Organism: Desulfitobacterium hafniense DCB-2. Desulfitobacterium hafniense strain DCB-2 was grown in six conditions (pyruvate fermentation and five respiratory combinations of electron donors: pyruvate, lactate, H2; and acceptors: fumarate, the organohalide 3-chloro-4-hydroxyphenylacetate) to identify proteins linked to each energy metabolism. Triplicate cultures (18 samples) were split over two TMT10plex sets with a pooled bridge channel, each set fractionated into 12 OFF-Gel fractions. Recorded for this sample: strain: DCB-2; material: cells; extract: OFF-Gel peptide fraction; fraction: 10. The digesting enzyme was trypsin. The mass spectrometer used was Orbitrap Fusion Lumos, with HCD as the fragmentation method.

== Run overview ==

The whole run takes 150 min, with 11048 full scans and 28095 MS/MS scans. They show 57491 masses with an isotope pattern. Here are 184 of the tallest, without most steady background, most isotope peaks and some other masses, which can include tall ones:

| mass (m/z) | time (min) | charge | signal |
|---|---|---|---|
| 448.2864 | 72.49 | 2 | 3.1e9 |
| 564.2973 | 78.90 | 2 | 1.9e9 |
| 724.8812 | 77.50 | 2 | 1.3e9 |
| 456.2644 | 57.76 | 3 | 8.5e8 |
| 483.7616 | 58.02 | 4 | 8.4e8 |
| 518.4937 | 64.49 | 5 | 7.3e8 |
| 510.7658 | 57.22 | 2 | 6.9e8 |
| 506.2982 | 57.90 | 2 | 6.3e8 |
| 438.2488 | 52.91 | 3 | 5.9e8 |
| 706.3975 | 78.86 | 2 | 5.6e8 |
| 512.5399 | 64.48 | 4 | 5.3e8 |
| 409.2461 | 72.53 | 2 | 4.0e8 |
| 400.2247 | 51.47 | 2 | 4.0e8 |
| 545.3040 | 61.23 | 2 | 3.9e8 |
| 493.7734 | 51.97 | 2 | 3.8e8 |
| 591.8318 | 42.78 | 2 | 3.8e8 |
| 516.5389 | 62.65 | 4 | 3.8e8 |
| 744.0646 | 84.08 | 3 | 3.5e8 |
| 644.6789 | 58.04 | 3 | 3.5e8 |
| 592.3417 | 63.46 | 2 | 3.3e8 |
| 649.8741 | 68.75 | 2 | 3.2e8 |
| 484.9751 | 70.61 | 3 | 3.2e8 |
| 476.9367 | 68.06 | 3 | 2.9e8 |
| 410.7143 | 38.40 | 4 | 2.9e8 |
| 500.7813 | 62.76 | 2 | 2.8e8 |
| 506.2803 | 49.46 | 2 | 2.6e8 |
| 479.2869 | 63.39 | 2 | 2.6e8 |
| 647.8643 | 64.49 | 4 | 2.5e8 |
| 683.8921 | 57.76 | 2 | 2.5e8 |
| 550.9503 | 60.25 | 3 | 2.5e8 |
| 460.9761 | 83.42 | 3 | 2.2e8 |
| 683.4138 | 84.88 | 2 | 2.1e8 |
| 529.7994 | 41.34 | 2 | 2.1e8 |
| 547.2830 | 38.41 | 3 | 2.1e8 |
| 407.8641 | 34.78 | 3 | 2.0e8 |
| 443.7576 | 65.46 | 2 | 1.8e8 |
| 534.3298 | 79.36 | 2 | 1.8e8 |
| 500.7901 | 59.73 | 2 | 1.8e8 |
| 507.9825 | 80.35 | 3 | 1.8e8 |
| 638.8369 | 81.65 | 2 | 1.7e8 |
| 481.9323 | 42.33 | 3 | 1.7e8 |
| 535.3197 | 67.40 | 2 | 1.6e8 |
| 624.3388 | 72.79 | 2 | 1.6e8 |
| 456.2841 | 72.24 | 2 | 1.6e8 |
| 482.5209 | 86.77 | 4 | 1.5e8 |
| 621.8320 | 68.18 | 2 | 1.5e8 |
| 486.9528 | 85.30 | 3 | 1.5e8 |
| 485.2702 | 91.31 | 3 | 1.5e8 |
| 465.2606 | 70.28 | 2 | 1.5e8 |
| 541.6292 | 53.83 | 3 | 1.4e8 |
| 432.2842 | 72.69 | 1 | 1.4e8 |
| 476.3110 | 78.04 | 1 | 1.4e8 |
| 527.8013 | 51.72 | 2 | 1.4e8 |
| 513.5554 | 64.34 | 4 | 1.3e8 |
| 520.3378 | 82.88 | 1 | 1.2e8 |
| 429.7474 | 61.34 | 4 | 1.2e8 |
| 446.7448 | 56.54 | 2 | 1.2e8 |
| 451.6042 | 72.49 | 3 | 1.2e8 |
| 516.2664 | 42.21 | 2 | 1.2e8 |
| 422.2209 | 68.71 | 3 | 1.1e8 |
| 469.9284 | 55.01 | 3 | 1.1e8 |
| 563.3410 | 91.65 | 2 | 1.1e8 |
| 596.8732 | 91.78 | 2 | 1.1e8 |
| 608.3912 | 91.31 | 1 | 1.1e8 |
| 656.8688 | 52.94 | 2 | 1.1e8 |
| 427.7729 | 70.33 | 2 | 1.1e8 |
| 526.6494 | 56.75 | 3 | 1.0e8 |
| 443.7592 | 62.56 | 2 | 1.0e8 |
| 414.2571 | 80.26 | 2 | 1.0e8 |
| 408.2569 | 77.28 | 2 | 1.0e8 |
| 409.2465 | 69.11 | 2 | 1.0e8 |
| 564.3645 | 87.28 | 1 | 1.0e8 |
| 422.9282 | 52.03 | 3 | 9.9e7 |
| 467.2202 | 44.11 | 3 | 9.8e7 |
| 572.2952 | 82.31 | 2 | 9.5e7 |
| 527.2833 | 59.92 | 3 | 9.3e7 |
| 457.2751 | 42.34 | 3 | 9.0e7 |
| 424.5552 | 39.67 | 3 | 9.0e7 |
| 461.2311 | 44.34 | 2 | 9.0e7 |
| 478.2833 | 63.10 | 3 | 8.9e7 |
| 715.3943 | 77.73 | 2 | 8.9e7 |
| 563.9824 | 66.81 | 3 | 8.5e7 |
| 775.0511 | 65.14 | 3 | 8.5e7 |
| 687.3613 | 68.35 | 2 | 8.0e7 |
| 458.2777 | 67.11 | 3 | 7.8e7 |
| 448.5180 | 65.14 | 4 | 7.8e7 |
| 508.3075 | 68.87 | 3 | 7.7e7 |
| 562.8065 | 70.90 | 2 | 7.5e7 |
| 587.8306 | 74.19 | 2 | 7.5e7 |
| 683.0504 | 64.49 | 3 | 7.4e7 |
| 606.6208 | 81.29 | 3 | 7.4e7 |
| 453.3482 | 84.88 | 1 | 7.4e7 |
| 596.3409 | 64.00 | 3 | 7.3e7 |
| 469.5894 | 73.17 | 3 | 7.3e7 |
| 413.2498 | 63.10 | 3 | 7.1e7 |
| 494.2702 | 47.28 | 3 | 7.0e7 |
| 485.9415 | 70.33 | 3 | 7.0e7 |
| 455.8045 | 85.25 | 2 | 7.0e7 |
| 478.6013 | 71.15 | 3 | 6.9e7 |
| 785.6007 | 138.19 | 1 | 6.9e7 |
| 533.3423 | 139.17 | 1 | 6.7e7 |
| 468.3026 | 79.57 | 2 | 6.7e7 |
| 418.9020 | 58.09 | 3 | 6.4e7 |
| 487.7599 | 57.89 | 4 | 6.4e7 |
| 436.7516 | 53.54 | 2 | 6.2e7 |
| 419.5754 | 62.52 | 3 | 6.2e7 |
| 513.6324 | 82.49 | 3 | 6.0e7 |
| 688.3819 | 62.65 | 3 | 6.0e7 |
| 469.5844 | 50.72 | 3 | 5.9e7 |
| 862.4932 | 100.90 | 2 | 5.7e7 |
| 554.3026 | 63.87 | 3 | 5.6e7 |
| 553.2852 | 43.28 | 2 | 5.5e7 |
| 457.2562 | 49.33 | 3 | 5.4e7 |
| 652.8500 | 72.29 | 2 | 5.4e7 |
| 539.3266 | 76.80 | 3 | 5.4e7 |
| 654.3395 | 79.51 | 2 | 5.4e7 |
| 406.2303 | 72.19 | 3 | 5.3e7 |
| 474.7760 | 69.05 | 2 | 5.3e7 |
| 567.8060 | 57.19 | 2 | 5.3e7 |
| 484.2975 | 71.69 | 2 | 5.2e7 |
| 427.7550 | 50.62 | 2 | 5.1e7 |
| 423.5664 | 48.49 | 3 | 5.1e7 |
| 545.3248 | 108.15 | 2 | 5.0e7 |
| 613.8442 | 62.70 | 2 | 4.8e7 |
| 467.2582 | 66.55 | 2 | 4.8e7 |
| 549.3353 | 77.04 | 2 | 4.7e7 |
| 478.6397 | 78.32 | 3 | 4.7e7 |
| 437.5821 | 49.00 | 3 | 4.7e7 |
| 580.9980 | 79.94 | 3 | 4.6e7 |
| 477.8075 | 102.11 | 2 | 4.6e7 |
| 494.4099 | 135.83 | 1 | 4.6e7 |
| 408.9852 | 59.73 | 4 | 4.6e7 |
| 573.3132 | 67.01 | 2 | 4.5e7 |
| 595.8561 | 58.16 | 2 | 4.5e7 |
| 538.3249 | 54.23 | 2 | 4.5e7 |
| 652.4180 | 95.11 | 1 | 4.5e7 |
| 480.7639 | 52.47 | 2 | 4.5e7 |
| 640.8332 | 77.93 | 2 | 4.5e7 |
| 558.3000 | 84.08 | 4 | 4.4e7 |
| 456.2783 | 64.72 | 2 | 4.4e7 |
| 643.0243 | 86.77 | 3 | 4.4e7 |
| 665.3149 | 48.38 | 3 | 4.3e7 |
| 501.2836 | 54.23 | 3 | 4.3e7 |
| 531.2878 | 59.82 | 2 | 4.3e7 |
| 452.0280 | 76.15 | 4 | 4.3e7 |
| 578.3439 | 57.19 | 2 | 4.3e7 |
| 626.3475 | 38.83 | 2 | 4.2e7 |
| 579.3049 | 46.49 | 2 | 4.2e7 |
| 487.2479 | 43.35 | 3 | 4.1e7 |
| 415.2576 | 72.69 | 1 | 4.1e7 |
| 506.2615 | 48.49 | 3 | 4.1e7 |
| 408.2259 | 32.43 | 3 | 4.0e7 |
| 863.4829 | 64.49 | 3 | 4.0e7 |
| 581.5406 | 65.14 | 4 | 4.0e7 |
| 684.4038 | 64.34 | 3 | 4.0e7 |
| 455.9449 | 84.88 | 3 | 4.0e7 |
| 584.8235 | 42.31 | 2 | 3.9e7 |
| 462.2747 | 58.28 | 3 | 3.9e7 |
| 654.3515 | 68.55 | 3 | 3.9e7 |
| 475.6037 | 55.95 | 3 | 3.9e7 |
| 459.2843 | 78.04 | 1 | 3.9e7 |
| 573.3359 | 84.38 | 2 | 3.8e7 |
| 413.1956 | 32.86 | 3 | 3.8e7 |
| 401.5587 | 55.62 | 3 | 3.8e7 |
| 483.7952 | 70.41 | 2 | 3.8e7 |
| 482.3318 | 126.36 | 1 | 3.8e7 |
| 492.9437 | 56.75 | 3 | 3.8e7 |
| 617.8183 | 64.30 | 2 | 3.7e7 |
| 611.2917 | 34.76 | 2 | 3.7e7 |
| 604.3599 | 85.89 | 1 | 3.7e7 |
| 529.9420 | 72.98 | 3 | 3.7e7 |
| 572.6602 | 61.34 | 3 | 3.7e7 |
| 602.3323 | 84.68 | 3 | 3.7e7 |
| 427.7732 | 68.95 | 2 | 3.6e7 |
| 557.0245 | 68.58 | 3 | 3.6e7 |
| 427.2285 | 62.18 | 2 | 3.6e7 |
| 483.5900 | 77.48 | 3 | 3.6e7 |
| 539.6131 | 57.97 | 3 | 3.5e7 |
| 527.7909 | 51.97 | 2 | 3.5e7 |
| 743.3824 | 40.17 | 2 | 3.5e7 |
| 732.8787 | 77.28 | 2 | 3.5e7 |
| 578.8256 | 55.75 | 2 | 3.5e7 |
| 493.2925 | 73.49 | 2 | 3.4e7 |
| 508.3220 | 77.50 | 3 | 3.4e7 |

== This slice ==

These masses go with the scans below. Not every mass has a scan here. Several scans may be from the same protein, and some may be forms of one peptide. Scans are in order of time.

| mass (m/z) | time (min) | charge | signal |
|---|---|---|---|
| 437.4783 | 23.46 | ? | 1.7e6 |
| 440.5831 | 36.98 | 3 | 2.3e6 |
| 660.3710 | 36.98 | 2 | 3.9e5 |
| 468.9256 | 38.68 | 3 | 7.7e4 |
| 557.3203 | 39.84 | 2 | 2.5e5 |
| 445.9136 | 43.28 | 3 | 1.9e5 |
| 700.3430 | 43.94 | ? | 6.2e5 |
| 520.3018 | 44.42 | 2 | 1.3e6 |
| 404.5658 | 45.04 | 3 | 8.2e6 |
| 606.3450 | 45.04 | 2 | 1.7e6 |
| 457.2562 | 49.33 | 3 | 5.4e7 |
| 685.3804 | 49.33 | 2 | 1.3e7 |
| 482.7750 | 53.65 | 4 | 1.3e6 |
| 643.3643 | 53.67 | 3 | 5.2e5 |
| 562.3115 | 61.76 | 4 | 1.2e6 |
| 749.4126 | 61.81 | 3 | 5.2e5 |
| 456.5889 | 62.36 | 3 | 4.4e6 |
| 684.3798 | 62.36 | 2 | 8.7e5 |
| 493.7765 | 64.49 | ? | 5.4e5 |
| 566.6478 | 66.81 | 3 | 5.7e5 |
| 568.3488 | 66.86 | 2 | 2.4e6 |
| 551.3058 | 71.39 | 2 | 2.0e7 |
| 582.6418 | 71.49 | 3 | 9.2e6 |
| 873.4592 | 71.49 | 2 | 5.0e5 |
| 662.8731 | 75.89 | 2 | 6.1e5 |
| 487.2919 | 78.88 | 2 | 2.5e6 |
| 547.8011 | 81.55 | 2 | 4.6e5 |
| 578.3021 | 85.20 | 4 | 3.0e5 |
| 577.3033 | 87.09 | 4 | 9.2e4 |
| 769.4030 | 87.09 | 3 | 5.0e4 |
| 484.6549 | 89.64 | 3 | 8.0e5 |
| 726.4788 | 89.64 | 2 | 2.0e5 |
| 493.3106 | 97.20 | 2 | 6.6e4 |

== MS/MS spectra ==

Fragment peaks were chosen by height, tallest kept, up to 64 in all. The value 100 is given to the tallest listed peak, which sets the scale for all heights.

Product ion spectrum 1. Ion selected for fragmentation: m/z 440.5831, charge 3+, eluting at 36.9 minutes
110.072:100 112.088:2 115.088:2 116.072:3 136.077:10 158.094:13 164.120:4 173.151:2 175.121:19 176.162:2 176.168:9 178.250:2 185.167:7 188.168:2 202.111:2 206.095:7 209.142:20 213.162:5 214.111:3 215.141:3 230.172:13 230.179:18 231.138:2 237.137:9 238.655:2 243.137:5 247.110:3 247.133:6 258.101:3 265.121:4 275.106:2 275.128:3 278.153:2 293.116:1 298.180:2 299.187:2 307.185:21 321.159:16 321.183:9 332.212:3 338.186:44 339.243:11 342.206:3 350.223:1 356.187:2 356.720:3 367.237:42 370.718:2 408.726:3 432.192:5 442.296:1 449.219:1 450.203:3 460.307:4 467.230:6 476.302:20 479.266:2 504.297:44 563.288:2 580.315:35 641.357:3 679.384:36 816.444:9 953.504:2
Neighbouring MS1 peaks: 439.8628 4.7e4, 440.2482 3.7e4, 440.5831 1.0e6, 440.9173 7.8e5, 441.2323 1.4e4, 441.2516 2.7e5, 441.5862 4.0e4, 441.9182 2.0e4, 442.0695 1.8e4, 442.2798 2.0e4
Assignments:
ion	m/z
y1	175.12
y2	338.19
y3	467.23
y4	580.32
y5	679.38
y6	816.44
y6 2+	408.73
y7	953.50
b1	367.24
b2	504.30
b3	641.36
b3 2+	321.18
b4 2+	370.72
y1-NH3	158.09
y2-NH3	321.16
y3-H2O	449.22
y3-NH3	450.20
y4-NH3	563.29
a2	476.30
internal-VI-CO	185.17
internal-HV-CO	209.14
internal-VI	213.16
internal-IE-CO	215.14
internal-HV	237.14
internal-IE	243.14
internal-HH-CO	247.13
internal-EY-CO	265.12
internal-EY-H2O	275.11
internal-HH	275.13
internal-EY	293.12
internal-VIE	342.21
internal-HVI	350.22
internal-HVIE	479.27
imm(H)	110.07
imm(R-NH3)	112.09
imm(Y)	136.08
tag ion	230.17
Ranked matches:
- (tmt)-HHHVIEYR [99%]
Protein: Meso-diaminopimelate D-dehydrogenase (Dhaf_0187, B8FZH2)

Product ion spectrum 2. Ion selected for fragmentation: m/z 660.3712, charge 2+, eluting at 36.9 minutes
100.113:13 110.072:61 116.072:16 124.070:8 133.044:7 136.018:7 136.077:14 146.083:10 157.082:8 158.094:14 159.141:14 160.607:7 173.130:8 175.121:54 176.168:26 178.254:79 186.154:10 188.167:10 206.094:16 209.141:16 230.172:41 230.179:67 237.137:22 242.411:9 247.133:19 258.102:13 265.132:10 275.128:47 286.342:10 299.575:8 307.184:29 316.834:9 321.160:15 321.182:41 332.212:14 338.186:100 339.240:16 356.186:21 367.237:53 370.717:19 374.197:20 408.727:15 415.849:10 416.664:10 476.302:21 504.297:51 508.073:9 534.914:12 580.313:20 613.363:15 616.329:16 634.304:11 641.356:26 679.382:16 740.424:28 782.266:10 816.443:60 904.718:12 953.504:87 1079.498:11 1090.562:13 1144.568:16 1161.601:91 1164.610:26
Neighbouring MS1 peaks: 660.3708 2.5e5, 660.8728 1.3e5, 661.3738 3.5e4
The same neutral mass as scan 1, at another charge and at about the same time. The peaks in common include that scan's b4 2+, y1, y2, y4, y5, y6, y6 2+ and y7.
Assignments:
ion	m/z
y1	175.12
y2	338.19
y4	580.31
y5	679.38
y6	816.44
y6 2+	408.73
y7	953.50
b1	367.24
b2	504.30
b3	641.36
b4	740.42
b4 2+	370.72
y1-NH3	158.09
y2-NH3	321.16
a1	339.24
a2	476.30
a3	613.36
internal-HV-CO	209.14
internal-HV	237.14
internal-HH-CO	247.13
internal-HH	275.13
internal-HHV	374.20
imm(H)	110.07
imm(Y)	136.08
tag ion	230.17
Ranked matches:
- (tmt)-HHHVIEYR [99%]
Protein: Meso-diaminopimelate D-dehydrogenase (Dhaf_0187, B8FZH2)

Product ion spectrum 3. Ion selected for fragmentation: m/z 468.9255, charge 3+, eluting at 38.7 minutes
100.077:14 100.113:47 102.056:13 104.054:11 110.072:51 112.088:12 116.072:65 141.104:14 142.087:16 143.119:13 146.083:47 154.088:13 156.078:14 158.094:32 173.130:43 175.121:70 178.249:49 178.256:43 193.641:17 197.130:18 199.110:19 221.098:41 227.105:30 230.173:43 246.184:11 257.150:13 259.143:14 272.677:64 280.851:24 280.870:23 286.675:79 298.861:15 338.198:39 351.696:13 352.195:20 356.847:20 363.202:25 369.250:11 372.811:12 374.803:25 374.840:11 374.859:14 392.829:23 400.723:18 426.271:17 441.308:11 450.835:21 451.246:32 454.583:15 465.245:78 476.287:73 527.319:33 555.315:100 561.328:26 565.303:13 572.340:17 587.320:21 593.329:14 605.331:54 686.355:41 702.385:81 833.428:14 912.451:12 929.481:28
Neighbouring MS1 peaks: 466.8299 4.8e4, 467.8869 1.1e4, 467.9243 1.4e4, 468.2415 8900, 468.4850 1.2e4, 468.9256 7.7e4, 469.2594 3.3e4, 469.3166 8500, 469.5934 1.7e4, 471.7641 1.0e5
Assignments:
ion	m/z
y1	175.12
y3	363.20
y4	476.29
y5	605.33
y6	702.39
y6 2+	351.70
y7	833.43
b1 2+	193.64
b3	572.34
b3 2+	286.68
b4 2+	352.20
b5 2+	400.72
b6	929.48
b6 2+	465.25
b8 2+	565.30
y1-NH3	158.09
y2-NH3	259.14
y5-H2O	587.32
b2-NH3	426.27
b3-NH3	555.32
b4-NH3	686.36
b6-NH3	912.45
internal-PE-CO	199.11
internal-PE	227.11
imm(E)	102.06
imm(M)	104.05
imm(R-NH3)	112.09
tag ion	230.17
Ranked matches:
- (tmt)-RGEMPELSTR [99%]
Protein: Meso-diaminopimelate D-dehydrogenase (Dhaf_0187, B8FZH2)

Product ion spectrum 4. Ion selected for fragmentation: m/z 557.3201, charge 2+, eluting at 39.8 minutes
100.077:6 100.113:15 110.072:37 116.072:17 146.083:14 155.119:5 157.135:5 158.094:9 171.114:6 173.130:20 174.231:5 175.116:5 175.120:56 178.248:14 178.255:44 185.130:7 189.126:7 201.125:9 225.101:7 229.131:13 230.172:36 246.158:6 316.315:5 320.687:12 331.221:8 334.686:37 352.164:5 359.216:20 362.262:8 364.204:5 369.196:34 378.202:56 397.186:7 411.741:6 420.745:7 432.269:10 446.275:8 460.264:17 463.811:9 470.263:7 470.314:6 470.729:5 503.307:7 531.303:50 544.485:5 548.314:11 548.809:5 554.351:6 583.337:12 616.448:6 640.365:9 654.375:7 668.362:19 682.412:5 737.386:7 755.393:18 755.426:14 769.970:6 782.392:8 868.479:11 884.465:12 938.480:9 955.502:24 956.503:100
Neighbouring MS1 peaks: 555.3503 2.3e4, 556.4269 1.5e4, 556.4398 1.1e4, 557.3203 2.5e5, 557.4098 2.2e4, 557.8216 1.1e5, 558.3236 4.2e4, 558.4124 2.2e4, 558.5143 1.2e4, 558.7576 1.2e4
Assignments:
ion	m/z
y1	175.12
y2	246.16
y4	446.28
y5	583.34
y6	654.38
y7	755.43
b1	359.22
b2	460.26
b3	531.30
b4	668.36
b4 2+	334.69
b5	755.39
b5 2+	378.20
b6	868.48
b7 2+	470.26
y1-NH3	158.09
y2-NH3	229.13
b5-H2O	737.39
b5-H2O 2+	369.20
a1	331.22
a2	432.27
a3	503.31
a4	640.37
prec-H2O 2+	548.31
prec-NH3 2+	548.81
internal-IA-CO	157.14
internal-SI-CO	173.13
internal-IA	185.13
internal-SI	201.13
internal-HS	225.10
internal-TAHS	397.19
imm(H)	110.07
tag ion	230.17
Ranked matches:
- (tmt)-ETAHSIAR [99%]
Protein: FMN-binding domain protein (Dhaf_2622, B8FVD9)

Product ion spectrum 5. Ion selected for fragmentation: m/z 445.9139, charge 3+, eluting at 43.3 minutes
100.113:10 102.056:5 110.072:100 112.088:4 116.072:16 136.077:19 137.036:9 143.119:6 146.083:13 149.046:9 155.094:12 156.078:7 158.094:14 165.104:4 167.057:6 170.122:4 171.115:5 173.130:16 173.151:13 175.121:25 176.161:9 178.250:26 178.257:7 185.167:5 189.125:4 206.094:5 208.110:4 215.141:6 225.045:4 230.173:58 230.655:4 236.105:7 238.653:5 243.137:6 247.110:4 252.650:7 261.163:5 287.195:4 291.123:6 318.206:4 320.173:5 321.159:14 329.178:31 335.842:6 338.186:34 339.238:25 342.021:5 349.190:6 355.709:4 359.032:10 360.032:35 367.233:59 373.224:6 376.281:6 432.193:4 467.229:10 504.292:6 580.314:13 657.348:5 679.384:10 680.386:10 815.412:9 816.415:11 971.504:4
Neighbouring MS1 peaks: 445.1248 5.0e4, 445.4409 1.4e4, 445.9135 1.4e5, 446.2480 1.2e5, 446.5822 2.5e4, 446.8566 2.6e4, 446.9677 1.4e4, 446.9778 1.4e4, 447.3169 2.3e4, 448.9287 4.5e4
Compared with scan 2, the neutral mass is about 15.99 Da heavier. Recurring here: that scan's b1, b2, y1, y2, y4 and y5. Moved by the same mass: scan 2's b3 to 657.35.
Assignments:
ion	m/z
y1	175.12
y2	338.19
y3	467.23
y4	580.31
y5	679.38
b1	367.23
b2	504.29
b2 2+	252.65
b3	657.35
b3 2+	329.18
y1-NH3	158.09
y2-NH3	321.16
y6-NH3	815.41
b3-H2O 2+	320.17
a1	339.24
internal-IE-CO	215.14
internal-IE	243.14
internal-HH(ox)	291.12
imm(E)	102.06
imm(H)	110.07
imm(R-NH3)	112.09
imm(Y)	136.08
tag ion	230.17
Ranked matches:
- (tmt)-HHH(ox)VIEYR [90%]
Protein: Meso-diaminopimelate D-dehydrogenase (Dhaf_0187, B8FZH2)

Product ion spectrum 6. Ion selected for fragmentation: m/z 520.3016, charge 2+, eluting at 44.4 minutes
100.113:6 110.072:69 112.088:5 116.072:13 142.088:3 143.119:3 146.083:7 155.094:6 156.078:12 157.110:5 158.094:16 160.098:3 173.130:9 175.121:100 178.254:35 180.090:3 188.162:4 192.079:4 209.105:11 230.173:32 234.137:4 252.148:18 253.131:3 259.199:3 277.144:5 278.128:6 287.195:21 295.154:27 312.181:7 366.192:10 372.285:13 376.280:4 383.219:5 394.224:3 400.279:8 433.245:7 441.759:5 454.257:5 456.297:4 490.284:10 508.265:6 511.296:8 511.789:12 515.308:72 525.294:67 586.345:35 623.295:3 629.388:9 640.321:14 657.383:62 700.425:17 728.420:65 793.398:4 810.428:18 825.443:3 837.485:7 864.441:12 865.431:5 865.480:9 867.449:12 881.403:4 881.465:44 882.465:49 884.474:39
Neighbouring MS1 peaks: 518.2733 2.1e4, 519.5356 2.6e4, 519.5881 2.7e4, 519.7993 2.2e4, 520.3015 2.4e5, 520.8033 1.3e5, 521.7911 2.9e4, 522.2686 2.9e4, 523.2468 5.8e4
Assignments:
ion	m/z
y1	175.12
y2	312.18
y3	383.22
y4	454.26
y5	525.29
y6	640.32
b1	287.20
b2	400.28
b3	515.31
b4	586.35
b5	657.38
b6	728.42
b7	865.48
b7 2+	433.25
y1-H2O	157.11
y1-NH3	158.09
y2-NH3	295.15
y3-NH3	366.19
y5-NH3	508.27
y6-NH3	623.30
a1	259.20
a2	372.29
a5	629.39
a6	700.43
a7	837.49
prec-H2O 2+	511.30
prec-NH3 2+	511.79
internal-AH	209.11
imm(H)	110.07
imm(R-NH3)	112.09
tag ion	230.17
Ranked matches:
- (tmt)-GIDAAAHR [99%]
Protein: DNA protecting protein DprA (Dhaf_3718, B8FRH4)

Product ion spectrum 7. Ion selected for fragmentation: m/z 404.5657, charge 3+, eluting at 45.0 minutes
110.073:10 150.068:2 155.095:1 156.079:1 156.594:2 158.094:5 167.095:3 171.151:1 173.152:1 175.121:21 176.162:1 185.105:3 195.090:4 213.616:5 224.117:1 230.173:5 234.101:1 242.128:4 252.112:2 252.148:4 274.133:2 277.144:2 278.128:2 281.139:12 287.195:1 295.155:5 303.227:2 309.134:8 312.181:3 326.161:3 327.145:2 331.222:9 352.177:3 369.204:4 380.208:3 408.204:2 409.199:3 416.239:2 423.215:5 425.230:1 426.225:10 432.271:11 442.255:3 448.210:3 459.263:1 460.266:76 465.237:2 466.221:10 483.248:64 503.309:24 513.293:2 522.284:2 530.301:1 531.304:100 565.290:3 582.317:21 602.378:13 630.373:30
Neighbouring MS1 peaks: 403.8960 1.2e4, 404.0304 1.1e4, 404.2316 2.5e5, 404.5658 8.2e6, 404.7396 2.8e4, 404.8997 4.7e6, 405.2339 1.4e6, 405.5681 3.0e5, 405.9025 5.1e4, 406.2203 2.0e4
Assignments:
ion	m/z
y1	175.12
y2	312.18
y2 2+	156.59
y3	369.20
y3 2+	185.11
y4	426.23
y4 2+	213.62
y5	483.25
y5 2+	242.13
y6	582.32
b1	331.22
b2	460.27
b3	531.30
b4	630.37
y1-NH3	158.09
y2-NH3	295.16
y3-NH3	352.18
y4-NH3	409.20
y5-NH3	466.22
y6-NH3	565.29
b2-H2O	442.26
b3-H2O	513.29
a1	303.23
a2	432.27
a3	503.31
a4	602.38
internal-GH-CO	167.10
internal-GH	195.09
internal-GGH	252.11
internal-GGGH	309.13
imm(H)	110.07
tag ion	230.17
Ranked matches:
- (tmt)-TEAVVGGGHR [99%]
Protein: Uncharacterized protein (Dhaf_0672, B8FVV1)

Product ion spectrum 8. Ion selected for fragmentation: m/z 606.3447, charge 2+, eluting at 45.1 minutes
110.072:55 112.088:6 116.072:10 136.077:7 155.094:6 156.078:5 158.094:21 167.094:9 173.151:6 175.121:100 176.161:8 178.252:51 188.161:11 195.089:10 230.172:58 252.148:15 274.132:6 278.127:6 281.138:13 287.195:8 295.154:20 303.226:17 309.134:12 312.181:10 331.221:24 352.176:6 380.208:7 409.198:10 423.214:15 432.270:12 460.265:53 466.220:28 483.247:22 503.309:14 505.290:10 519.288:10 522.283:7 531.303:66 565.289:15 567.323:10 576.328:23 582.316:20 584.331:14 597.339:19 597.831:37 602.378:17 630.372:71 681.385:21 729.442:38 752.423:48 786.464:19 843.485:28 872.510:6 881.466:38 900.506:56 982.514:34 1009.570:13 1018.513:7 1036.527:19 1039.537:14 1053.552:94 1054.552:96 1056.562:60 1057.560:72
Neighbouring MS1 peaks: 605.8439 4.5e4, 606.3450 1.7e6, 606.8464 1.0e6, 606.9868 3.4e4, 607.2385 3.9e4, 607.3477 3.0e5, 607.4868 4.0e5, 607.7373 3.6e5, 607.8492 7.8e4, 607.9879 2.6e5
The same neutral mass as scan 7, in a different charge state and at about the same time. Shared peaks include scan 7's b1, b2, b3, b4, y1, y2, y5 and y6.
Assignments:
ion	m/z
y1	175.12
y2	312.18
y5	483.25
y6	582.32
y7	681.39
y8	752.42
y9	881.47
b1	331.22
b2	460.27
b3	531.30
b4	630.37
b5	729.44
b6	786.46
b7	843.49
b8	900.51
b9 2+	519.29
y1-NH3	158.09
y2-NH3	295.15
y3-NH3	352.18
y4-NH3	409.20
y5-NH3	466.22
y6-NH3	565.29
a1	303.23
a2	432.27
a3	503.31
a4	602.38
a8	872.51
prec-H2O 2+	597.34
prec-NH3 2+	597.83
internal-GH-CO	167.09
internal-GH	195.09
internal-GGGH	309.13
imm(H)	110.07
imm(R-NH3)	112.09
tag ion	230.17
Ranked matches:
- (tmt)-TEAVVGGGHR [99%]
Protein: Uncharacterized protein (Dhaf_0672, B8FVV1)

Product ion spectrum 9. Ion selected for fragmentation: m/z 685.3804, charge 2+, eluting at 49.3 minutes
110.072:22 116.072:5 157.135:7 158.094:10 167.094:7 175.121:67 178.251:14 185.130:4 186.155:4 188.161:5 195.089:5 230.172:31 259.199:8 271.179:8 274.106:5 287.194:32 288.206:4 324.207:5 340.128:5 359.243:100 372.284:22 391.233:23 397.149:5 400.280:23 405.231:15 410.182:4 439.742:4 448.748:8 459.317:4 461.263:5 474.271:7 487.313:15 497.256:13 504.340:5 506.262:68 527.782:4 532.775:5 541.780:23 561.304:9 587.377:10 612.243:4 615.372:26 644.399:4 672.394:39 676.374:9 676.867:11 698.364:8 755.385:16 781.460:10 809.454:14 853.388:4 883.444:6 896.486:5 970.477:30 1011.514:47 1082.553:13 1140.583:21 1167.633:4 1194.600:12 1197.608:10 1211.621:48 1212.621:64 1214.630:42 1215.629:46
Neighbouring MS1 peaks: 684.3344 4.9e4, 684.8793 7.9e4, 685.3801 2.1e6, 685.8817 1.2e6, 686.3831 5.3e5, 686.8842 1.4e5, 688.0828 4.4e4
Assignments:
ion	m/z
y1	175.12
y2	288.21
y3	359.24
y4	474.27
y5	561.30
y6	698.36
y7	755.39
y8	883.44
y9	970.48
b1	287.19
b2	400.28
b3	487.31
b4	615.37
b5	672.39
b6	809.45
b6 2+	405.23
b7	896.49
b7 2+	448.75
b8	1011.51
b8 2+	506.26
b9	1082.55
b9 2+	541.78
y1-NH3	158.09
y2-NH3	271.18
b7-H2O 2+	439.74
b8-H2O 2+	497.26
b9-H2O 2+	532.78
a1	259.20
a2	372.28
a3	459.32
a4	587.38
a5	644.40
a6	781.46
prec-H2O 2+	676.37
prec-NH3 2+	676.87
internal-AL-CO	157.14
internal-GH-CO	167.09
internal-AL	185.13
internal-GH	195.09
internal-SDA	274.11
internal-HSD	340.13
internal-GHSD	397.15
internal-SQGH	410.18
imm(H)	110.07
tag ion	230.17
Ranked matches:
- (tmt)-GISQGHSDALR [99%]
Protein: Meso-diaminopimelate D-dehydrogenase (Dhaf_0187, B8FZH2)

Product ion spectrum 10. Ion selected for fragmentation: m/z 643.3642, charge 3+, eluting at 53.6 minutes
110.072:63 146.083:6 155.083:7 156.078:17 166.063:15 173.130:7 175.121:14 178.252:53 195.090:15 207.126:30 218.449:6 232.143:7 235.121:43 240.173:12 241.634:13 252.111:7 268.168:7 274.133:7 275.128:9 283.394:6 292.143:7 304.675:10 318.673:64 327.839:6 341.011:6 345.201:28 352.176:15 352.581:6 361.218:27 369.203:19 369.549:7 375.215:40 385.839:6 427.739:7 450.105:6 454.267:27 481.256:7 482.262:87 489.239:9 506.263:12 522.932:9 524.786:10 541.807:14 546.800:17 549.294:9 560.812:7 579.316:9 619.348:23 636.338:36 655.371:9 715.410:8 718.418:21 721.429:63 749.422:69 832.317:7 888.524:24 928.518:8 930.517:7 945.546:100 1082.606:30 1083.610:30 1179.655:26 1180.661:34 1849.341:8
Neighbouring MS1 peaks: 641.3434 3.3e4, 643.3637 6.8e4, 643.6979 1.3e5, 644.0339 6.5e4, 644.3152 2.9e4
Assignments:
ion	m/z
y1	175.12
y2	232.14
y3	369.20
y4	506.26
y5	619.35
y6	718.42
y8	888.52
y9	945.55
y10	1082.61
y10 2+	541.81
y11	1179.66
b1	345.20
b2	482.26
b2 2+	241.63
b3	579.32
b4	636.34
b4 2+	318.67
b5	749.42
b5 2+	375.22
b9 2+	549.29
b11 2+	655.37
y3-NH3	352.18
y4-NH3	489.24
y9-NH3	928.52
a2	454.27
a5	721.43
internal-PG	155.08
internal-HG	195.09
internal-HP-CO	207.13
internal-HP	235.12
internal-HGG	252.11
internal-PGL	268.17
internal-HH	275.13
internal-HPG	292.14
imm(H)	110.07
y10 isotope	1083.61
y11 isotope	1180.66
Ranked matches:
- (tmt)-DHPGLPHGGLVIHHGR [99%]
Protein: Meso-diaminopimelate D-dehydrogenase (Dhaf_0187, B8FZH2)

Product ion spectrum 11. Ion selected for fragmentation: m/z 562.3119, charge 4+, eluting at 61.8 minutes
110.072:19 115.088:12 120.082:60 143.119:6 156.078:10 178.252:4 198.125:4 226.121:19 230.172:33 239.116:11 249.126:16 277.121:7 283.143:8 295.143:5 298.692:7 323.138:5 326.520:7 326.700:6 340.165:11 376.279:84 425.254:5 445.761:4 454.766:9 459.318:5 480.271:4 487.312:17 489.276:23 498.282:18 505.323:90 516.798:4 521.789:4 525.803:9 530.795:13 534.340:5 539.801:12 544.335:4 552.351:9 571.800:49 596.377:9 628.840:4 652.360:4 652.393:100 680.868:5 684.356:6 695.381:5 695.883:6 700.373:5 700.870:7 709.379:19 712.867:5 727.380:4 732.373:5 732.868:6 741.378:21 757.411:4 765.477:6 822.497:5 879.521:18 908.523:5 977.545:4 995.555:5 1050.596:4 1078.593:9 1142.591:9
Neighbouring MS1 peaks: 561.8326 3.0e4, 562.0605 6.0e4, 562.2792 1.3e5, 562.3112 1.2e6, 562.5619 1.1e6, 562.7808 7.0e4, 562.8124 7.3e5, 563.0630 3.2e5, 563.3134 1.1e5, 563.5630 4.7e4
Assignments:
ion	m/z
y1	376.28
y2	505.32
y3	652.39
y3 2+	326.70
y4	765.48
y5	822.50
y6	879.52
b2	239.12
b3	596.38
b3 2+	298.69
b6	908.52
b6 2+	454.77
b7	995.56
b7 2+	498.28
b8	1142.59
b8 2+	571.80
b10 2+	684.36
b11 2+	712.87
b12 2+	741.38
y2-H2O	487.31
b6-H2O 2+	445.76
b7-H2O	977.55
b7-H2O 2+	489.28
b8-CH4SO	1078.59
b12-H2O 2+	732.37
b12-NH3 2+	732.87
internal-PQ-CO	198.13
internal-PQ	226.12
internal-FE-CO	249.13
internal-FE	277.12
internal-PQG	283.14
internal-PQGG	340.17
internal-TK(tmt)	459.32
imm(H)	110.07
imm(F)	120.08
tag ion	230.17
Ranked matches:
- HTK(tmt)PSQSM(ox)PQGGIFEK(tmt) [99%]
Protein: Large ribosomal subunit protein uL24 (rplX, Q250M1)

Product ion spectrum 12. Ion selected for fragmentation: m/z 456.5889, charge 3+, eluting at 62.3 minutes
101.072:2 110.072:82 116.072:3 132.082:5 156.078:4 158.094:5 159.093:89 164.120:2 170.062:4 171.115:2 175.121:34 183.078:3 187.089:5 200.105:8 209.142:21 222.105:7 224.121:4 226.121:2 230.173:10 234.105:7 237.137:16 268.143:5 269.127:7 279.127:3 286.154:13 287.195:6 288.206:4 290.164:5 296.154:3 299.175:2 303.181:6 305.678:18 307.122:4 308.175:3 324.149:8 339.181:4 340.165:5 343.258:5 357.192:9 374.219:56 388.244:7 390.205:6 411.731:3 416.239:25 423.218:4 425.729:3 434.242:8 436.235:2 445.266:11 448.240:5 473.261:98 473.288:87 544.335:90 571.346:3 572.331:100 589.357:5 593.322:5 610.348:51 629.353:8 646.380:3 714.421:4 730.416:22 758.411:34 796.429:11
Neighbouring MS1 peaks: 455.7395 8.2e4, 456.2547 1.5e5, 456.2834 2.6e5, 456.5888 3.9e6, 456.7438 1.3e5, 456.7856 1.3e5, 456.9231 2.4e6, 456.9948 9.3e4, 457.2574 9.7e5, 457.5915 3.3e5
Assignments:
ion	m/z
y1	175.12
y2	303.18
y3	374.22
y4	473.29
y5	610.35
y5 2+	305.68
y6	796.43
b1	287.20
b2	416.24
b3	473.26
b4	572.33
b5	758.41
b6 2+	448.24
y1-NH3	158.09
y2-NH3	286.15
y3-NH3	357.19
y5-NH3	593.32
y6-NH3 2+	390.21
a2	388.24
a3	445.27
a4	544.34
a5	730.42
internal-VA	171.12
internal-AQ	200.11
internal-HV-CO	209.14
internal-HV	237.14
internal-WH-CO	296.15
internal-VAQ	299.18
internal-HVA	308.18
internal-WH	324.15
internal-VWH	423.22
internal-HVAQ	436.24
imm(Q)	101.07
imm(H)	110.07
imm(W)	159.09
tag ion	230.17
Ranked matches:
- (tmt)-GEGVWHVAQR [99%]
Protein: CO-methylating acetyl-CoA synthase (Dhaf_2797, B8FXA2)

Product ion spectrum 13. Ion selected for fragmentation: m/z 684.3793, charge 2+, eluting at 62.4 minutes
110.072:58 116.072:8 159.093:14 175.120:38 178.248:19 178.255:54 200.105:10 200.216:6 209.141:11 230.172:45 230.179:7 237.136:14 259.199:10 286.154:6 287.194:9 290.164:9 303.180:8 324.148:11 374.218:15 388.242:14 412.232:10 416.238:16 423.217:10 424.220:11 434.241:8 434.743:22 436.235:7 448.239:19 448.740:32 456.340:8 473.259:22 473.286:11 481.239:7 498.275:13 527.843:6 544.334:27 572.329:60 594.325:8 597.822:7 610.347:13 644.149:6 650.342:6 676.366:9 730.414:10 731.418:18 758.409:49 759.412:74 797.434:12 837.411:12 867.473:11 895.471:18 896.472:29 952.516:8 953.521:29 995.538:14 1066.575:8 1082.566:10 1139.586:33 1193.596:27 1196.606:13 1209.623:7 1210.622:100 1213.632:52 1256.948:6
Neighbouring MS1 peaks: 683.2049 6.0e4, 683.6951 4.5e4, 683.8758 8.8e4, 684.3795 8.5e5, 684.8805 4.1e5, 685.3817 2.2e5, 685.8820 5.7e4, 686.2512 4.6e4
The same neutral mass as scan 12, in a different charge state and at about the same time. Shared peaks include scan 12's b4, b5, b6 2+, y1, y2, y3, y4 and y5.
Assignments:
ion	m/z
y1	175.12
y2	303.18
y3	374.22
y4	473.29
y5	610.35
y8	952.52
b1	287.19
b2	416.24
b3	473.26
b4	572.33
b5	758.41
b6	895.47
b6 2+	448.24
y2-NH3	286.15
a1	259.20
a2	388.24
a4	544.33
a5	730.41
a6	867.47
internal-VWH	423.22
internal-HVAQ	436.24
imm(H)	110.07
imm(W)	159.09
tag ion	230.17
Ranked matches:
- (tmt)-GEGVWHVAQR [99%]
Protein: CO-methylating acetyl-CoA synthase (Dhaf_2797, B8FXA2)

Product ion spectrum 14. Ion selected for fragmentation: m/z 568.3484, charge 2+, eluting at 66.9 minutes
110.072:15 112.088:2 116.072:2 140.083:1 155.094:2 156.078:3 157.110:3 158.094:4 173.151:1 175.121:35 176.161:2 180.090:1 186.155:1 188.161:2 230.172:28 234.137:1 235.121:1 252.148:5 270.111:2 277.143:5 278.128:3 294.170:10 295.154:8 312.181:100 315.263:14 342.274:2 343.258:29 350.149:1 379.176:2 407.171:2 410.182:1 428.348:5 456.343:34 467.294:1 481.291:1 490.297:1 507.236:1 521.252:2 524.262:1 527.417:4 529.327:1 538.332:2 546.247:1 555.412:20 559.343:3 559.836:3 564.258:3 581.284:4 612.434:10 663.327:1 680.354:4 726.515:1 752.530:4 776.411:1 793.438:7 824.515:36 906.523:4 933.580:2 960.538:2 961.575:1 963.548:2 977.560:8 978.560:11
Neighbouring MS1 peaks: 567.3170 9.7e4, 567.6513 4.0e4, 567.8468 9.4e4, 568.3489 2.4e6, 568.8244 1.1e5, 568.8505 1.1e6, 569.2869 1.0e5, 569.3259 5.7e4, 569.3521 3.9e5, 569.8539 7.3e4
Assignments:
ion	m/z
y1	175.12
y2	312.18
y4	524.26
y5	581.28
y6	680.35
y7	793.44
b1	343.26
b2	456.34
b3	555.41
b4	612.43
b6	824.52
b7	961.58
b7 2+	481.29
y1-H2O	157.11
y1-NH3	158.09
y2-H2O	294.17
y2-NH3	295.15
y3-NH3	410.18
y4-NH3	507.24
y5-NH3	564.26
y6-NH3	663.33
y7-NH3	776.41
a1	315.26
a2	428.35
a3	527.42
a7	933.58
prec-H2O 2+	559.34
prec-NH3 2+	559.84
internal-GPD	270.11
internal-PDH	350.15
internal-GPDH	407.17
imm(H)	110.07
imm(R-NH3)	112.09
tag ion	230.17
Ranked matches:
- (tmt)-LLVGPDHR [99%]
Protein: Transport system permease protein (Dhaf_3251, B8G1L7)

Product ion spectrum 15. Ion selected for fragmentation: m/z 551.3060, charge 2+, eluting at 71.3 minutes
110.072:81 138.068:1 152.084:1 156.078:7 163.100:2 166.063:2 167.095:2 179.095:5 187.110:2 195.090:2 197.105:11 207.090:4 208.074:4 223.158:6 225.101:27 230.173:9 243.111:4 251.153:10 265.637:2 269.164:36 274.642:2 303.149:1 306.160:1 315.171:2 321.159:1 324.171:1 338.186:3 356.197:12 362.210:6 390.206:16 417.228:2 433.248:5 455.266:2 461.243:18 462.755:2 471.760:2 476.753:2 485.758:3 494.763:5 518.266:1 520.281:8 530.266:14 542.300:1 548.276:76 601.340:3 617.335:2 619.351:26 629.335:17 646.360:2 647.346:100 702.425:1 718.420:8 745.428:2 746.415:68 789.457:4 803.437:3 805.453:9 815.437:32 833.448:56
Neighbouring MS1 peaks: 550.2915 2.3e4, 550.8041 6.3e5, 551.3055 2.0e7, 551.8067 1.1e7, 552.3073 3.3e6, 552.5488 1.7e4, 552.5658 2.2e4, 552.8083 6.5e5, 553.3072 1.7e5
Assignments:
ion	m/z
y2	269.16
y3	356.20
y4	455.27
b1	390.21
b2	461.24
b3	548.28
b4	647.35
b5	746.42
b6	833.45
b7 2+	485.76
y2-H2O	251.15
y3-H2O	338.19
b3-H2O	530.27
b4-H2O	629.34
b6-H2O	815.44
b7-H2O 2+	476.75
a1	362.21
a2	433.25
a3	520.28
a4	619.35
a5	718.42
a6	805.45
prec-H2O 2+	542.30
internal-SV	187.11
internal-SH-CO	197.11
internal-SH-H2O	207.09
internal-SH	225.10
internal-VSH-H2O	306.16
internal-VSH	324.17
imm(H)	110.07
tag ion	230.17
Ranked matches:
- (tmt)-C(cam)ASVVSHL [99%]
Protein: Isoleucine--tRNA ligase (ileS, B8FT35)

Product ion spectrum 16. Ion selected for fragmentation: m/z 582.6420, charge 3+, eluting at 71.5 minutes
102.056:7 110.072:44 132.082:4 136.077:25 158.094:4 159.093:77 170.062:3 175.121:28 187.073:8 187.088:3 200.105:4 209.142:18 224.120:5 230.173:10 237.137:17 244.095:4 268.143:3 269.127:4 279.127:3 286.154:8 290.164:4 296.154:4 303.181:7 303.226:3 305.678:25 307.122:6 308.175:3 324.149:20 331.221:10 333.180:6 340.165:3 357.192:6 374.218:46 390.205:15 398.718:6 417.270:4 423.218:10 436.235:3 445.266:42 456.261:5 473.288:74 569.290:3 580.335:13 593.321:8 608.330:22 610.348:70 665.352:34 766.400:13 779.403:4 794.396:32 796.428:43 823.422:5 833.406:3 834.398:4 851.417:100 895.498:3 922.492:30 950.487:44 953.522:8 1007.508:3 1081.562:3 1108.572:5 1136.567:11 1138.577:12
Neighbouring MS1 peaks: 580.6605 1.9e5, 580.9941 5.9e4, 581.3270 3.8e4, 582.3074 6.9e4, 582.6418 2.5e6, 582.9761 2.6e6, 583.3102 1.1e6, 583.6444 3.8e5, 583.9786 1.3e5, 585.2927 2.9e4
Against scan 12, the neutral mass is about 378.16 Da heavier. The peaks in common include scan 12's y1, y2, y3, y4, y5, y5 2+ and y6. Moved by the same mass: that scan's b1 to 665.35 (b4 here), b2 to 794.40 (b5 here), b3 to 851.42 (b6 here), b4 to 950.49 (b7 here), b5 to 1136.57 (b8 here).
Assignments:
ion	m/z
y1	175.12
y2	303.18
y3	374.22
y4	473.29
y5	610.35
y5 2+	305.68
y6	796.43
y6 2+	398.72
y7	895.50
y9	1081.56
y10	1138.58
b1	331.22
b2	445.27
b3	608.33
b4	665.35
b5	794.40
b6	851.42
b7	950.49
b8	1136.57
y1-NH3	158.09
y2-NH3	286.15
y3-NH3	357.19
y4-NH3	456.26
y5-NH3	593.32
y6-NH3	779.40
y6-NH3 2+	390.21
b6-H2O	833.41
b6-NH3	834.40
a1	303.23
a2	417.27
a3	580.34
a5	766.40
a6	823.42
a7	922.49
a8	1108.57
internal-GE	187.07
internal-AQ	200.11
internal-HV-CO	209.14
internal-HV	237.14
internal-GEG	244.10
internal-WH-CO	296.15
internal-HVA	308.18
internal-WH	324.15
internal-VWH	423.22
internal-HVAQ	436.24
imm(E)	102.06
imm(H)	110.07
imm(Y)	136.08
imm(W)	159.09
tag ion	230.17
Ranked matches:
- (tmt)-TNYGEGVWHVAQR [99%]
Protein: CO-methylating acetyl-CoA synthase (Dhaf_2797, B8FXA2)

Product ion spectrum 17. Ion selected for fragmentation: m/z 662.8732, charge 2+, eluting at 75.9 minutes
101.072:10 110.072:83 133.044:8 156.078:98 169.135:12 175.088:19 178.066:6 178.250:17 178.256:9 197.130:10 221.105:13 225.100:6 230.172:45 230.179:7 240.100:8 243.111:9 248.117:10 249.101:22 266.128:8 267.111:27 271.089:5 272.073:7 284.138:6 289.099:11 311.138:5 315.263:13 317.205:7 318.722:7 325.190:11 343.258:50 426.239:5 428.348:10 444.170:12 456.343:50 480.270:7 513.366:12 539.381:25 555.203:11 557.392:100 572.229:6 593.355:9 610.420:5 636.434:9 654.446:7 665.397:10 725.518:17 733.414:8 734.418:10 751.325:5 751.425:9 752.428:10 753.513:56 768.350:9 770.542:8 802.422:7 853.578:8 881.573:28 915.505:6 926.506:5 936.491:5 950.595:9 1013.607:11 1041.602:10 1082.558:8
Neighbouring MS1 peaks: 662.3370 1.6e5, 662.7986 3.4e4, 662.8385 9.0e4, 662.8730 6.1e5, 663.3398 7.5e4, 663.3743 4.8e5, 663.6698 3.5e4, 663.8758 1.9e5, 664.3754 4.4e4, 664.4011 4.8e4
Assignments:
ion	m/z
y1	156.08
y2	284.14
y3	444.17
y4	572.23
y6	768.35
b1	343.26
b2	456.34
b3	557.39
b4	654.45
b5	753.51
b6	881.57
b7	1041.60
y2-H2O	266.13
y2-NH3	267.11
y4-NH3	555.20
y6-NH3	751.33
b3-H2O	539.38
b4-H2O	636.43
a1	315.26
a2	428.35
a5	725.52
a6	853.58
a7	1013.61
internal-PV-CO	169.14
internal-PV	197.13
internal-QC(cam)	289.10
internal-PVQ	325.19
internal-TPVQ	426.24
imm(Q)	101.07
imm(H)	110.07
imm(C(cam))	133.04
tag ion	230.17
Ranked matches:
- (tmt)-LITPVQC(cam)QH [99%]
Protein: 4Fe-4S ferredoxin iron-sulfur binding domain protein (Dhaf_1510, B8FP37)

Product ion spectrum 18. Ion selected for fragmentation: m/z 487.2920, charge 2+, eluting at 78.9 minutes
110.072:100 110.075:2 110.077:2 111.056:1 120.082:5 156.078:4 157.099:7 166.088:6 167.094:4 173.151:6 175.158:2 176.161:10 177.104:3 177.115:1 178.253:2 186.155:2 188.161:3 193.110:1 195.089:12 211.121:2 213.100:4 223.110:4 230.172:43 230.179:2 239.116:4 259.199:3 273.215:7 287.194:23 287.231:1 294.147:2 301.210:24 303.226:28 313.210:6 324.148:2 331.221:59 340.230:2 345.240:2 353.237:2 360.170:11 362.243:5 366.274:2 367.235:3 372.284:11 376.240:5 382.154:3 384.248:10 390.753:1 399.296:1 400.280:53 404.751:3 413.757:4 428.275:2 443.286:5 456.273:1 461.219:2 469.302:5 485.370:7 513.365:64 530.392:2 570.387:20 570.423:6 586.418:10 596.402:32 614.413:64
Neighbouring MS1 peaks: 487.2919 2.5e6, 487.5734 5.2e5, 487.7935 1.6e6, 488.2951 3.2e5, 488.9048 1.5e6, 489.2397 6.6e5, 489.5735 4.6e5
Assignments:
ion	m/z
y1	166.09
y2	223.11
y3	360.17
y4	461.22
b1	301.21
b2	400.28
b3	513.37
b4	614.41
b5 2+	376.24
b6 2+	404.75
b4-H2O	596.40
b5-H2O 2+	367.24
a1	273.22
a2	372.28
a3	485.37
a4	586.42
internal-HG-CO	167.09
internal-HG	195.09
internal-TH-CO	211.12
internal-TH	239.12
imm(H)	110.07
imm(F)	120.08
tag ion	230.17
Ranked matches:
- (tmt)-AVLTHGF [95%]
Protein: Isoleucine--tRNA ligase (ileS, B8FT35)

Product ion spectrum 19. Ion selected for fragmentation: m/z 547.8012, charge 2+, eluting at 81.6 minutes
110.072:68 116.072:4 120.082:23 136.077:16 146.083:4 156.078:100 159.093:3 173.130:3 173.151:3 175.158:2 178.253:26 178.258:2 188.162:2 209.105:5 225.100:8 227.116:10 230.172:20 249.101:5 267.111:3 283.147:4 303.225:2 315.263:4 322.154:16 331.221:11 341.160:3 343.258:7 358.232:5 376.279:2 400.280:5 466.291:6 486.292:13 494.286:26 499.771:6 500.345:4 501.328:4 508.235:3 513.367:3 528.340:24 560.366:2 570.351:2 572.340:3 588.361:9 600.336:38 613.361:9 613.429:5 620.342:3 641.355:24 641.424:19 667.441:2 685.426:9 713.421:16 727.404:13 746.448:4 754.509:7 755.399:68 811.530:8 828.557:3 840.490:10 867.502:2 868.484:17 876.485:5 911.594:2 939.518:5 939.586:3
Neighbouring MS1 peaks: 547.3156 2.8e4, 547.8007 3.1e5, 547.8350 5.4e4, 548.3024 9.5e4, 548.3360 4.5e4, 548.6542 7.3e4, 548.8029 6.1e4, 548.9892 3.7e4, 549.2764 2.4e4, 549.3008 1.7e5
Assignments:
ion	m/z
y1	156.08
y2	227.12
b1	331.22
b2	494.29
b3	641.36
b4	755.40
b5	868.48
b6	939.52
y2-H2O	209.11
a1	303.23
a2	466.29
a3	613.36
a4	727.40
a5	840.49
imm(H)	110.07
imm(F)	120.08
imm(Y)	136.08
tag ion	230.17
Ranked matches:
- (tmt)-TYFNLAH [95%]
Protein: Transcriptional regulator, CdaR (Dhaf_3770, B8FRM6)

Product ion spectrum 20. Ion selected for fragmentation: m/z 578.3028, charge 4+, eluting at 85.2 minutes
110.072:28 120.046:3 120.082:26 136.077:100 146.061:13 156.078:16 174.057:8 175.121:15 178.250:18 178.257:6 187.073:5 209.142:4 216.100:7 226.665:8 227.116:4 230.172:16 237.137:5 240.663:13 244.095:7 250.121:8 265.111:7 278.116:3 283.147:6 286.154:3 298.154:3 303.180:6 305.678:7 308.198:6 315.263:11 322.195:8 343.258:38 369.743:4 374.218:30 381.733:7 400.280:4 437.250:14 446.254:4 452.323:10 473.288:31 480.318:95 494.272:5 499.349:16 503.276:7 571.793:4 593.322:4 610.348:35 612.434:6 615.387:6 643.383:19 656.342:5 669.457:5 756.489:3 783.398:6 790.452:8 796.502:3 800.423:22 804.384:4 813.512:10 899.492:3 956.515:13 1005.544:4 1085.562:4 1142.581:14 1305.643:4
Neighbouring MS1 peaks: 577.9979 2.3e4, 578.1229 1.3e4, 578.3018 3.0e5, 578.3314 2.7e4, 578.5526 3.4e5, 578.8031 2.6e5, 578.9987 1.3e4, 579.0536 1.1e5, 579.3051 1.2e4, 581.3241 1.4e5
Compared with scan 16, the neutral mass is about 564.28 Da heavier. Recurring here: scan 16's y1, y2, y3, y4, y5 and y5 2+.
Assignments:
ion	m/z
y1	175.12
y2	303.18
y3	374.22
y4	473.29
y5	610.35
y5 2+	305.68
y6	800.42
y7	899.49
y8	956.52
y9	1085.56
y10	1142.58
y10 2+	571.79
y11	1305.64
b1	343.26
b2	480.32
b2 2+	240.66
b3	643.38
b3 2+	322.20
b4	790.45
b5 2+	446.25
b6	1005.54
b6 2+	503.28
y2-NH3	286.15
y5-NH3	593.32
y6-NH3	783.40
b5-H2O 2+	437.25
b6-H2O 2+	494.27
a1	315.26
a2	452.32
a3	615.39
internal-GE	187.07
internal-HV-CO	209.14
internal-TN	216.10
internal-HV	237.14
internal-GEG	244.10
internal-NY-CO	250.12
internal-NY	278.12
imm(H)	110.07
imm(F)	120.08
imm(Y)	136.08
tag ion	230.17
Ranked matches:
- (tmt)-IHYFTNYGEGVW(kyn)HVAQR [90%]
Protein: CO-methylating acetyl-CoA synthase (Dhaf_2797, B8FXA2)

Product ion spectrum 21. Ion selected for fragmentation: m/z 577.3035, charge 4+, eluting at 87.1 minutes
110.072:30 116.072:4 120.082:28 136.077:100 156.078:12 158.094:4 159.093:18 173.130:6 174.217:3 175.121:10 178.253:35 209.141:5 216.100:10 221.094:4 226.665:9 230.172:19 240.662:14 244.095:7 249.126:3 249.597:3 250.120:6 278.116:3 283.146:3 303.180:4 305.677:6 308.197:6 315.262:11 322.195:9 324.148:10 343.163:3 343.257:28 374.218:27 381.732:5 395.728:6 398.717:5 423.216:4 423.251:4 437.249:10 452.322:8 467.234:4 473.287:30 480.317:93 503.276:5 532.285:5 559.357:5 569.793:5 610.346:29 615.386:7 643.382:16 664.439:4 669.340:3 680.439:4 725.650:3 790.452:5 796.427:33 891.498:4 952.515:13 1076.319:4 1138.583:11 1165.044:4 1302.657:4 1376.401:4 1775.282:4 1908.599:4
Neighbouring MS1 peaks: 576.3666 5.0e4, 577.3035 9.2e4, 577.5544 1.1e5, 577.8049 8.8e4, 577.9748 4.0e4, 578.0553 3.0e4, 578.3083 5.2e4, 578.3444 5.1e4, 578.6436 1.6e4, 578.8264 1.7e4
Relative to scan 20, this peptide measures about 4.00 Da lighter. Shared peaks include scan 20's b4, b6 2+, y1, y2, y3, y4, y5 and y5 2+. Shifted by that mass, divided by the ion's charge: that scan's y6 to 796.43, y8 to 952.52, y10 to 1138.58, y10 2+ to 569.79.
Assignments:
ion	m/z
y1	175.12
y2	303.18
y3	374.22
y4	473.29
y5	610.35
y5 2+	305.68
y6	796.43
y6 2+	398.72
y8	952.52
y10	1138.58
y10 2+	569.79
b1	343.26
b2	480.32
b2 2+	240.66
b3	643.38
b3 2+	322.20
b4	790.45
b4 2+	395.73
b5	891.50
b6 2+	503.28
y1-NH3	158.09
y9-H2O 2+	532.29
b5-H2O 2+	437.25
a1	315.26
a2	452.32
a3	615.39
internal-TN	216.10
internal-YG	221.09
internal-GEG	244.10
internal-FT	249.13
internal-NY-CO	250.12
internal-NY	278.12
internal-WH	324.15
internal-GEGV	343.16
internal-VWH	423.22
imm(H)	110.07
imm(F)	120.08
imm(Y)	136.08
imm(W)	159.09
tag ion	230.17
Ranked matches:
- (tmt)-IHYFTNYGEGVWHVAQR [99%]
Protein: CO-methylating acetyl-CoA synthase (Dhaf_2797, B8FXA2)

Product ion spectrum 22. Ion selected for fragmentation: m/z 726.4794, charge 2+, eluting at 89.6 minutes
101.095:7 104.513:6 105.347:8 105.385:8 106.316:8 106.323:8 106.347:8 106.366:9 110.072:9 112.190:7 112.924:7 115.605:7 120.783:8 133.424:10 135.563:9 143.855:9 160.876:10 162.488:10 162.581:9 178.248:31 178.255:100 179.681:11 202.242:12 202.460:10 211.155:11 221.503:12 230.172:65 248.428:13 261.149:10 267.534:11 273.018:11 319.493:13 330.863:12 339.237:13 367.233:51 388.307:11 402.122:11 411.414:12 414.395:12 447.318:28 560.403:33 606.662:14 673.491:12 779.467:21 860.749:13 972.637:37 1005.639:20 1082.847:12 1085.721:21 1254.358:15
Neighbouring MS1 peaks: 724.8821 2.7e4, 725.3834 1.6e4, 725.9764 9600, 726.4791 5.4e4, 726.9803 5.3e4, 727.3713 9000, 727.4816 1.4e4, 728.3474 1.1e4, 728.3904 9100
Assignments:
ion	m/z
y2	447.32
y3	560.40
y4	673.49
y7	972.64
y8	1085.72
b1	367.23
b5	779.47
b7	1005.64
a1	339.24
imm(H)	110.07
tag ion	230.17
Ranked matches:
- (tmt)-HIGELLLAK(tmt) [99%]
Protein: CO-methylating acetyl-CoA synthase (Dhaf_2797, B8FXA2)

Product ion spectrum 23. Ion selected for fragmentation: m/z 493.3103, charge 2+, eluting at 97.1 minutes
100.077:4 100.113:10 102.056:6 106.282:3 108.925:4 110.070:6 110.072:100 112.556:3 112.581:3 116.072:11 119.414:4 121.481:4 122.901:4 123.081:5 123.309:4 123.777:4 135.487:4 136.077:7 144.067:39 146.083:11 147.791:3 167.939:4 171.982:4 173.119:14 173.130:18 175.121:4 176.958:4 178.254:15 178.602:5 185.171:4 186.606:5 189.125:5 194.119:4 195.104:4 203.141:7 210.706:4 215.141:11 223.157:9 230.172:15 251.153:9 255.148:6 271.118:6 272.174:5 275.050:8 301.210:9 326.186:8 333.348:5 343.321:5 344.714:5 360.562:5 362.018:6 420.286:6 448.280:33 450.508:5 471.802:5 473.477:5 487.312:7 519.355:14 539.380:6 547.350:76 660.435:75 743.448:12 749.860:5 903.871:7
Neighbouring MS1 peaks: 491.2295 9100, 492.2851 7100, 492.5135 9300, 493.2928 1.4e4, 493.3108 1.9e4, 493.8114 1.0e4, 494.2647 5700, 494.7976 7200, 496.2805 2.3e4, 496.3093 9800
Assignments:
ion	m/z
y2	189.13
y3	326.19
b1	301.21
b2	448.28
b3	547.35
b4	660.44
a2	420.29
a3	519.36
internal-LH-CO	223.16
internal-LH	251.15
imm(H)	110.07
tag ion	230.17
Ranked matches:
- (tmt)-AFVLHLG [80%]
- something unlisted [20%]
Protein: CO-methylating acetyl-CoA synthase (Dhaf_2797, B8FXA2), if the peptide is right

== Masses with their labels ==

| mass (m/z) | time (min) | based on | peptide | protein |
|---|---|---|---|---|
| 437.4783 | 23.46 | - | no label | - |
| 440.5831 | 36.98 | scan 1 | (tmt)-HHHVIEYR | Meso-diaminopimelate D-dehydrogenase (B8FZH2) |
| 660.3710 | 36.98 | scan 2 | (tmt)-HHHVIEYR | Meso-diaminopimelate D-dehydrogenase (B8FZH2) |
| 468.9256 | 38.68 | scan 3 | (tmt)-RGEMPELSTR | Meso-diaminopimelate D-dehydrogenase (B8FZH2) |
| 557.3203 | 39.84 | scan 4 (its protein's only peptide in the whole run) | (tmt)-ETAHSIAR | FMN-binding domain protein (B8FVD9) (rests on one peptide) |
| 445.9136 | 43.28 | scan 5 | (tmt)-HHH(ox)VIEYR | Meso-diaminopimelate D-dehydrogenase (B8FZH2) |
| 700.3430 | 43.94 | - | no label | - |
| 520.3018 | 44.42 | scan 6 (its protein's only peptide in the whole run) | (tmt)-GIDAAAHR | DNA protecting protein DprA (B8FRH4) (rests on one peptide) |
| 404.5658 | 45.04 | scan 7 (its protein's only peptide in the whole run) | (tmt)-TEAVVGGGHR | Uncharacterized protein (B8FVV1) (rests on one peptide) |
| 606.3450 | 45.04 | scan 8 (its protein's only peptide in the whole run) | (tmt)-TEAVVGGGHR | Uncharacterized protein (B8FVV1) (rests on one peptide) |
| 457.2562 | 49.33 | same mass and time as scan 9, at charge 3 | (tmt)-GISQGHSDALR | Meso-diaminopimelate D-dehydrogenase (B8FZH2) |
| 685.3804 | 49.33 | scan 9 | (tmt)-GISQGHSDALR | Meso-diaminopimelate D-dehydrogenase (B8FZH2) |
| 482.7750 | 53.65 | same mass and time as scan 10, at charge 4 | (tmt)-DHPGLPHGGLVIHHGR | Meso-diaminopimelate D-dehydrogenase (B8FZH2) |
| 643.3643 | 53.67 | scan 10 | (tmt)-DHPGLPHGGLVIHHGR | Meso-diaminopimelate D-dehydrogenase (B8FZH2) |
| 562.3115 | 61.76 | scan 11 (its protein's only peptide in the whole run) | HTK(tmt)PSQSM(ox)PQGGIFEK(tmt) | rplX (rests on one peptide) |
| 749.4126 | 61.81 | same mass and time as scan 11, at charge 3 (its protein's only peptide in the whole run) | HTK(tmt)PSQSM(ox)PQGGIFEK(tmt) | rplX (rests on one peptide) |
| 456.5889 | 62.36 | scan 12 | (tmt)-GEGVWHVAQR | CO-methylating acetyl-CoA synthase (B8FXA2) |
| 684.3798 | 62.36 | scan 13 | (tmt)-GEGVWHVAQR | CO-methylating acetyl-CoA synthase (B8FXA2) |
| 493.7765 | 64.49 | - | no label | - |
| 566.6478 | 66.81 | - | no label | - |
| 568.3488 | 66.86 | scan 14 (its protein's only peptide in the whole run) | (tmt)-LLVGPDHR | Transport system permease protein (B8G1L7) (rests on one peptide) |
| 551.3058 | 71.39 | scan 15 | (tmt)-C(cam)ASVVSHL | ileS |
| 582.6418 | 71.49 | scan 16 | (tmt)-TNYGEGVWHVAQR | CO-methylating acetyl-CoA synthase (B8FXA2) |
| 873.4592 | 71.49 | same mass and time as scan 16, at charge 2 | (tmt)-TNYGEGVWHVAQR | CO-methylating acetyl-CoA synthase (B8FXA2) |
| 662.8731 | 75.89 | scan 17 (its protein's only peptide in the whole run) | (tmt)-LITPVQC(cam)QH | 4Fe-4S ferredoxin iron-sulfur binding domain protein (B8FP37) (rests on one peptide) |
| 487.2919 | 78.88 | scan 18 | (tmt)-AVLTHGF | ileS |
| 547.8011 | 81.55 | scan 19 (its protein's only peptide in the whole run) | (tmt)-TYFNLAH | Transcriptional regulator, CdaR (B8FRM6) (rests on one peptide) |
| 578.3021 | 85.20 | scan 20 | (tmt)-IHYFTNYGEGVW(kyn)HVAQR | CO-methylating acetyl-CoA synthase (B8FXA2) |
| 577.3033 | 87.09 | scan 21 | (tmt)-IHYFTNYGEGVWHVAQR | CO-methylating acetyl-CoA synthase (B8FXA2) |
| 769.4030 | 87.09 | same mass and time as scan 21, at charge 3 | (tmt)-IHYFTNYGEGVWHVAQR | CO-methylating acetyl-CoA synthase (B8FXA2) |
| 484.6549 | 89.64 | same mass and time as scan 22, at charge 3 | (tmt)-HIGELLLAK(tmt) | CO-methylating acetyl-CoA synthase (B8FXA2) |
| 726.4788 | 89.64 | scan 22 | (tmt)-HIGELLLAK(tmt) | CO-methylating acetyl-CoA synthase (B8FXA2) |
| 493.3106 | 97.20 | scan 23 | (tmt)-AFVLHLG (uncertain) | CO-methylating acetyl-CoA synthase (B8FXA2), if the peptide is right |

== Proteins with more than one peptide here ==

- Scans 1, 2, 3, 5, 9 and 10: 4 peptides of Meso-diaminopimelate D-dehydrogenase (Dhaf_0187, B8FZH2). These scans cover residues 152-162, 186-195, 244-259 and 266-273 of its 329 residues.
- Scans 12, 13, 16, 20, 21 and 22: 4 peptides of CO-methylating acetyl-CoA synthase (Dhaf_2797, B8FXA2). These scans cover residues 404-420 and 440-448 of its 726 residues. Scan 23 may belong here too.
- Scans 15 and 18: 2 peptides of Isoleucine--tRNA ligase (ileS, B8FT35). These scans cover residues 580-586 and 915-922 of its 922 residues.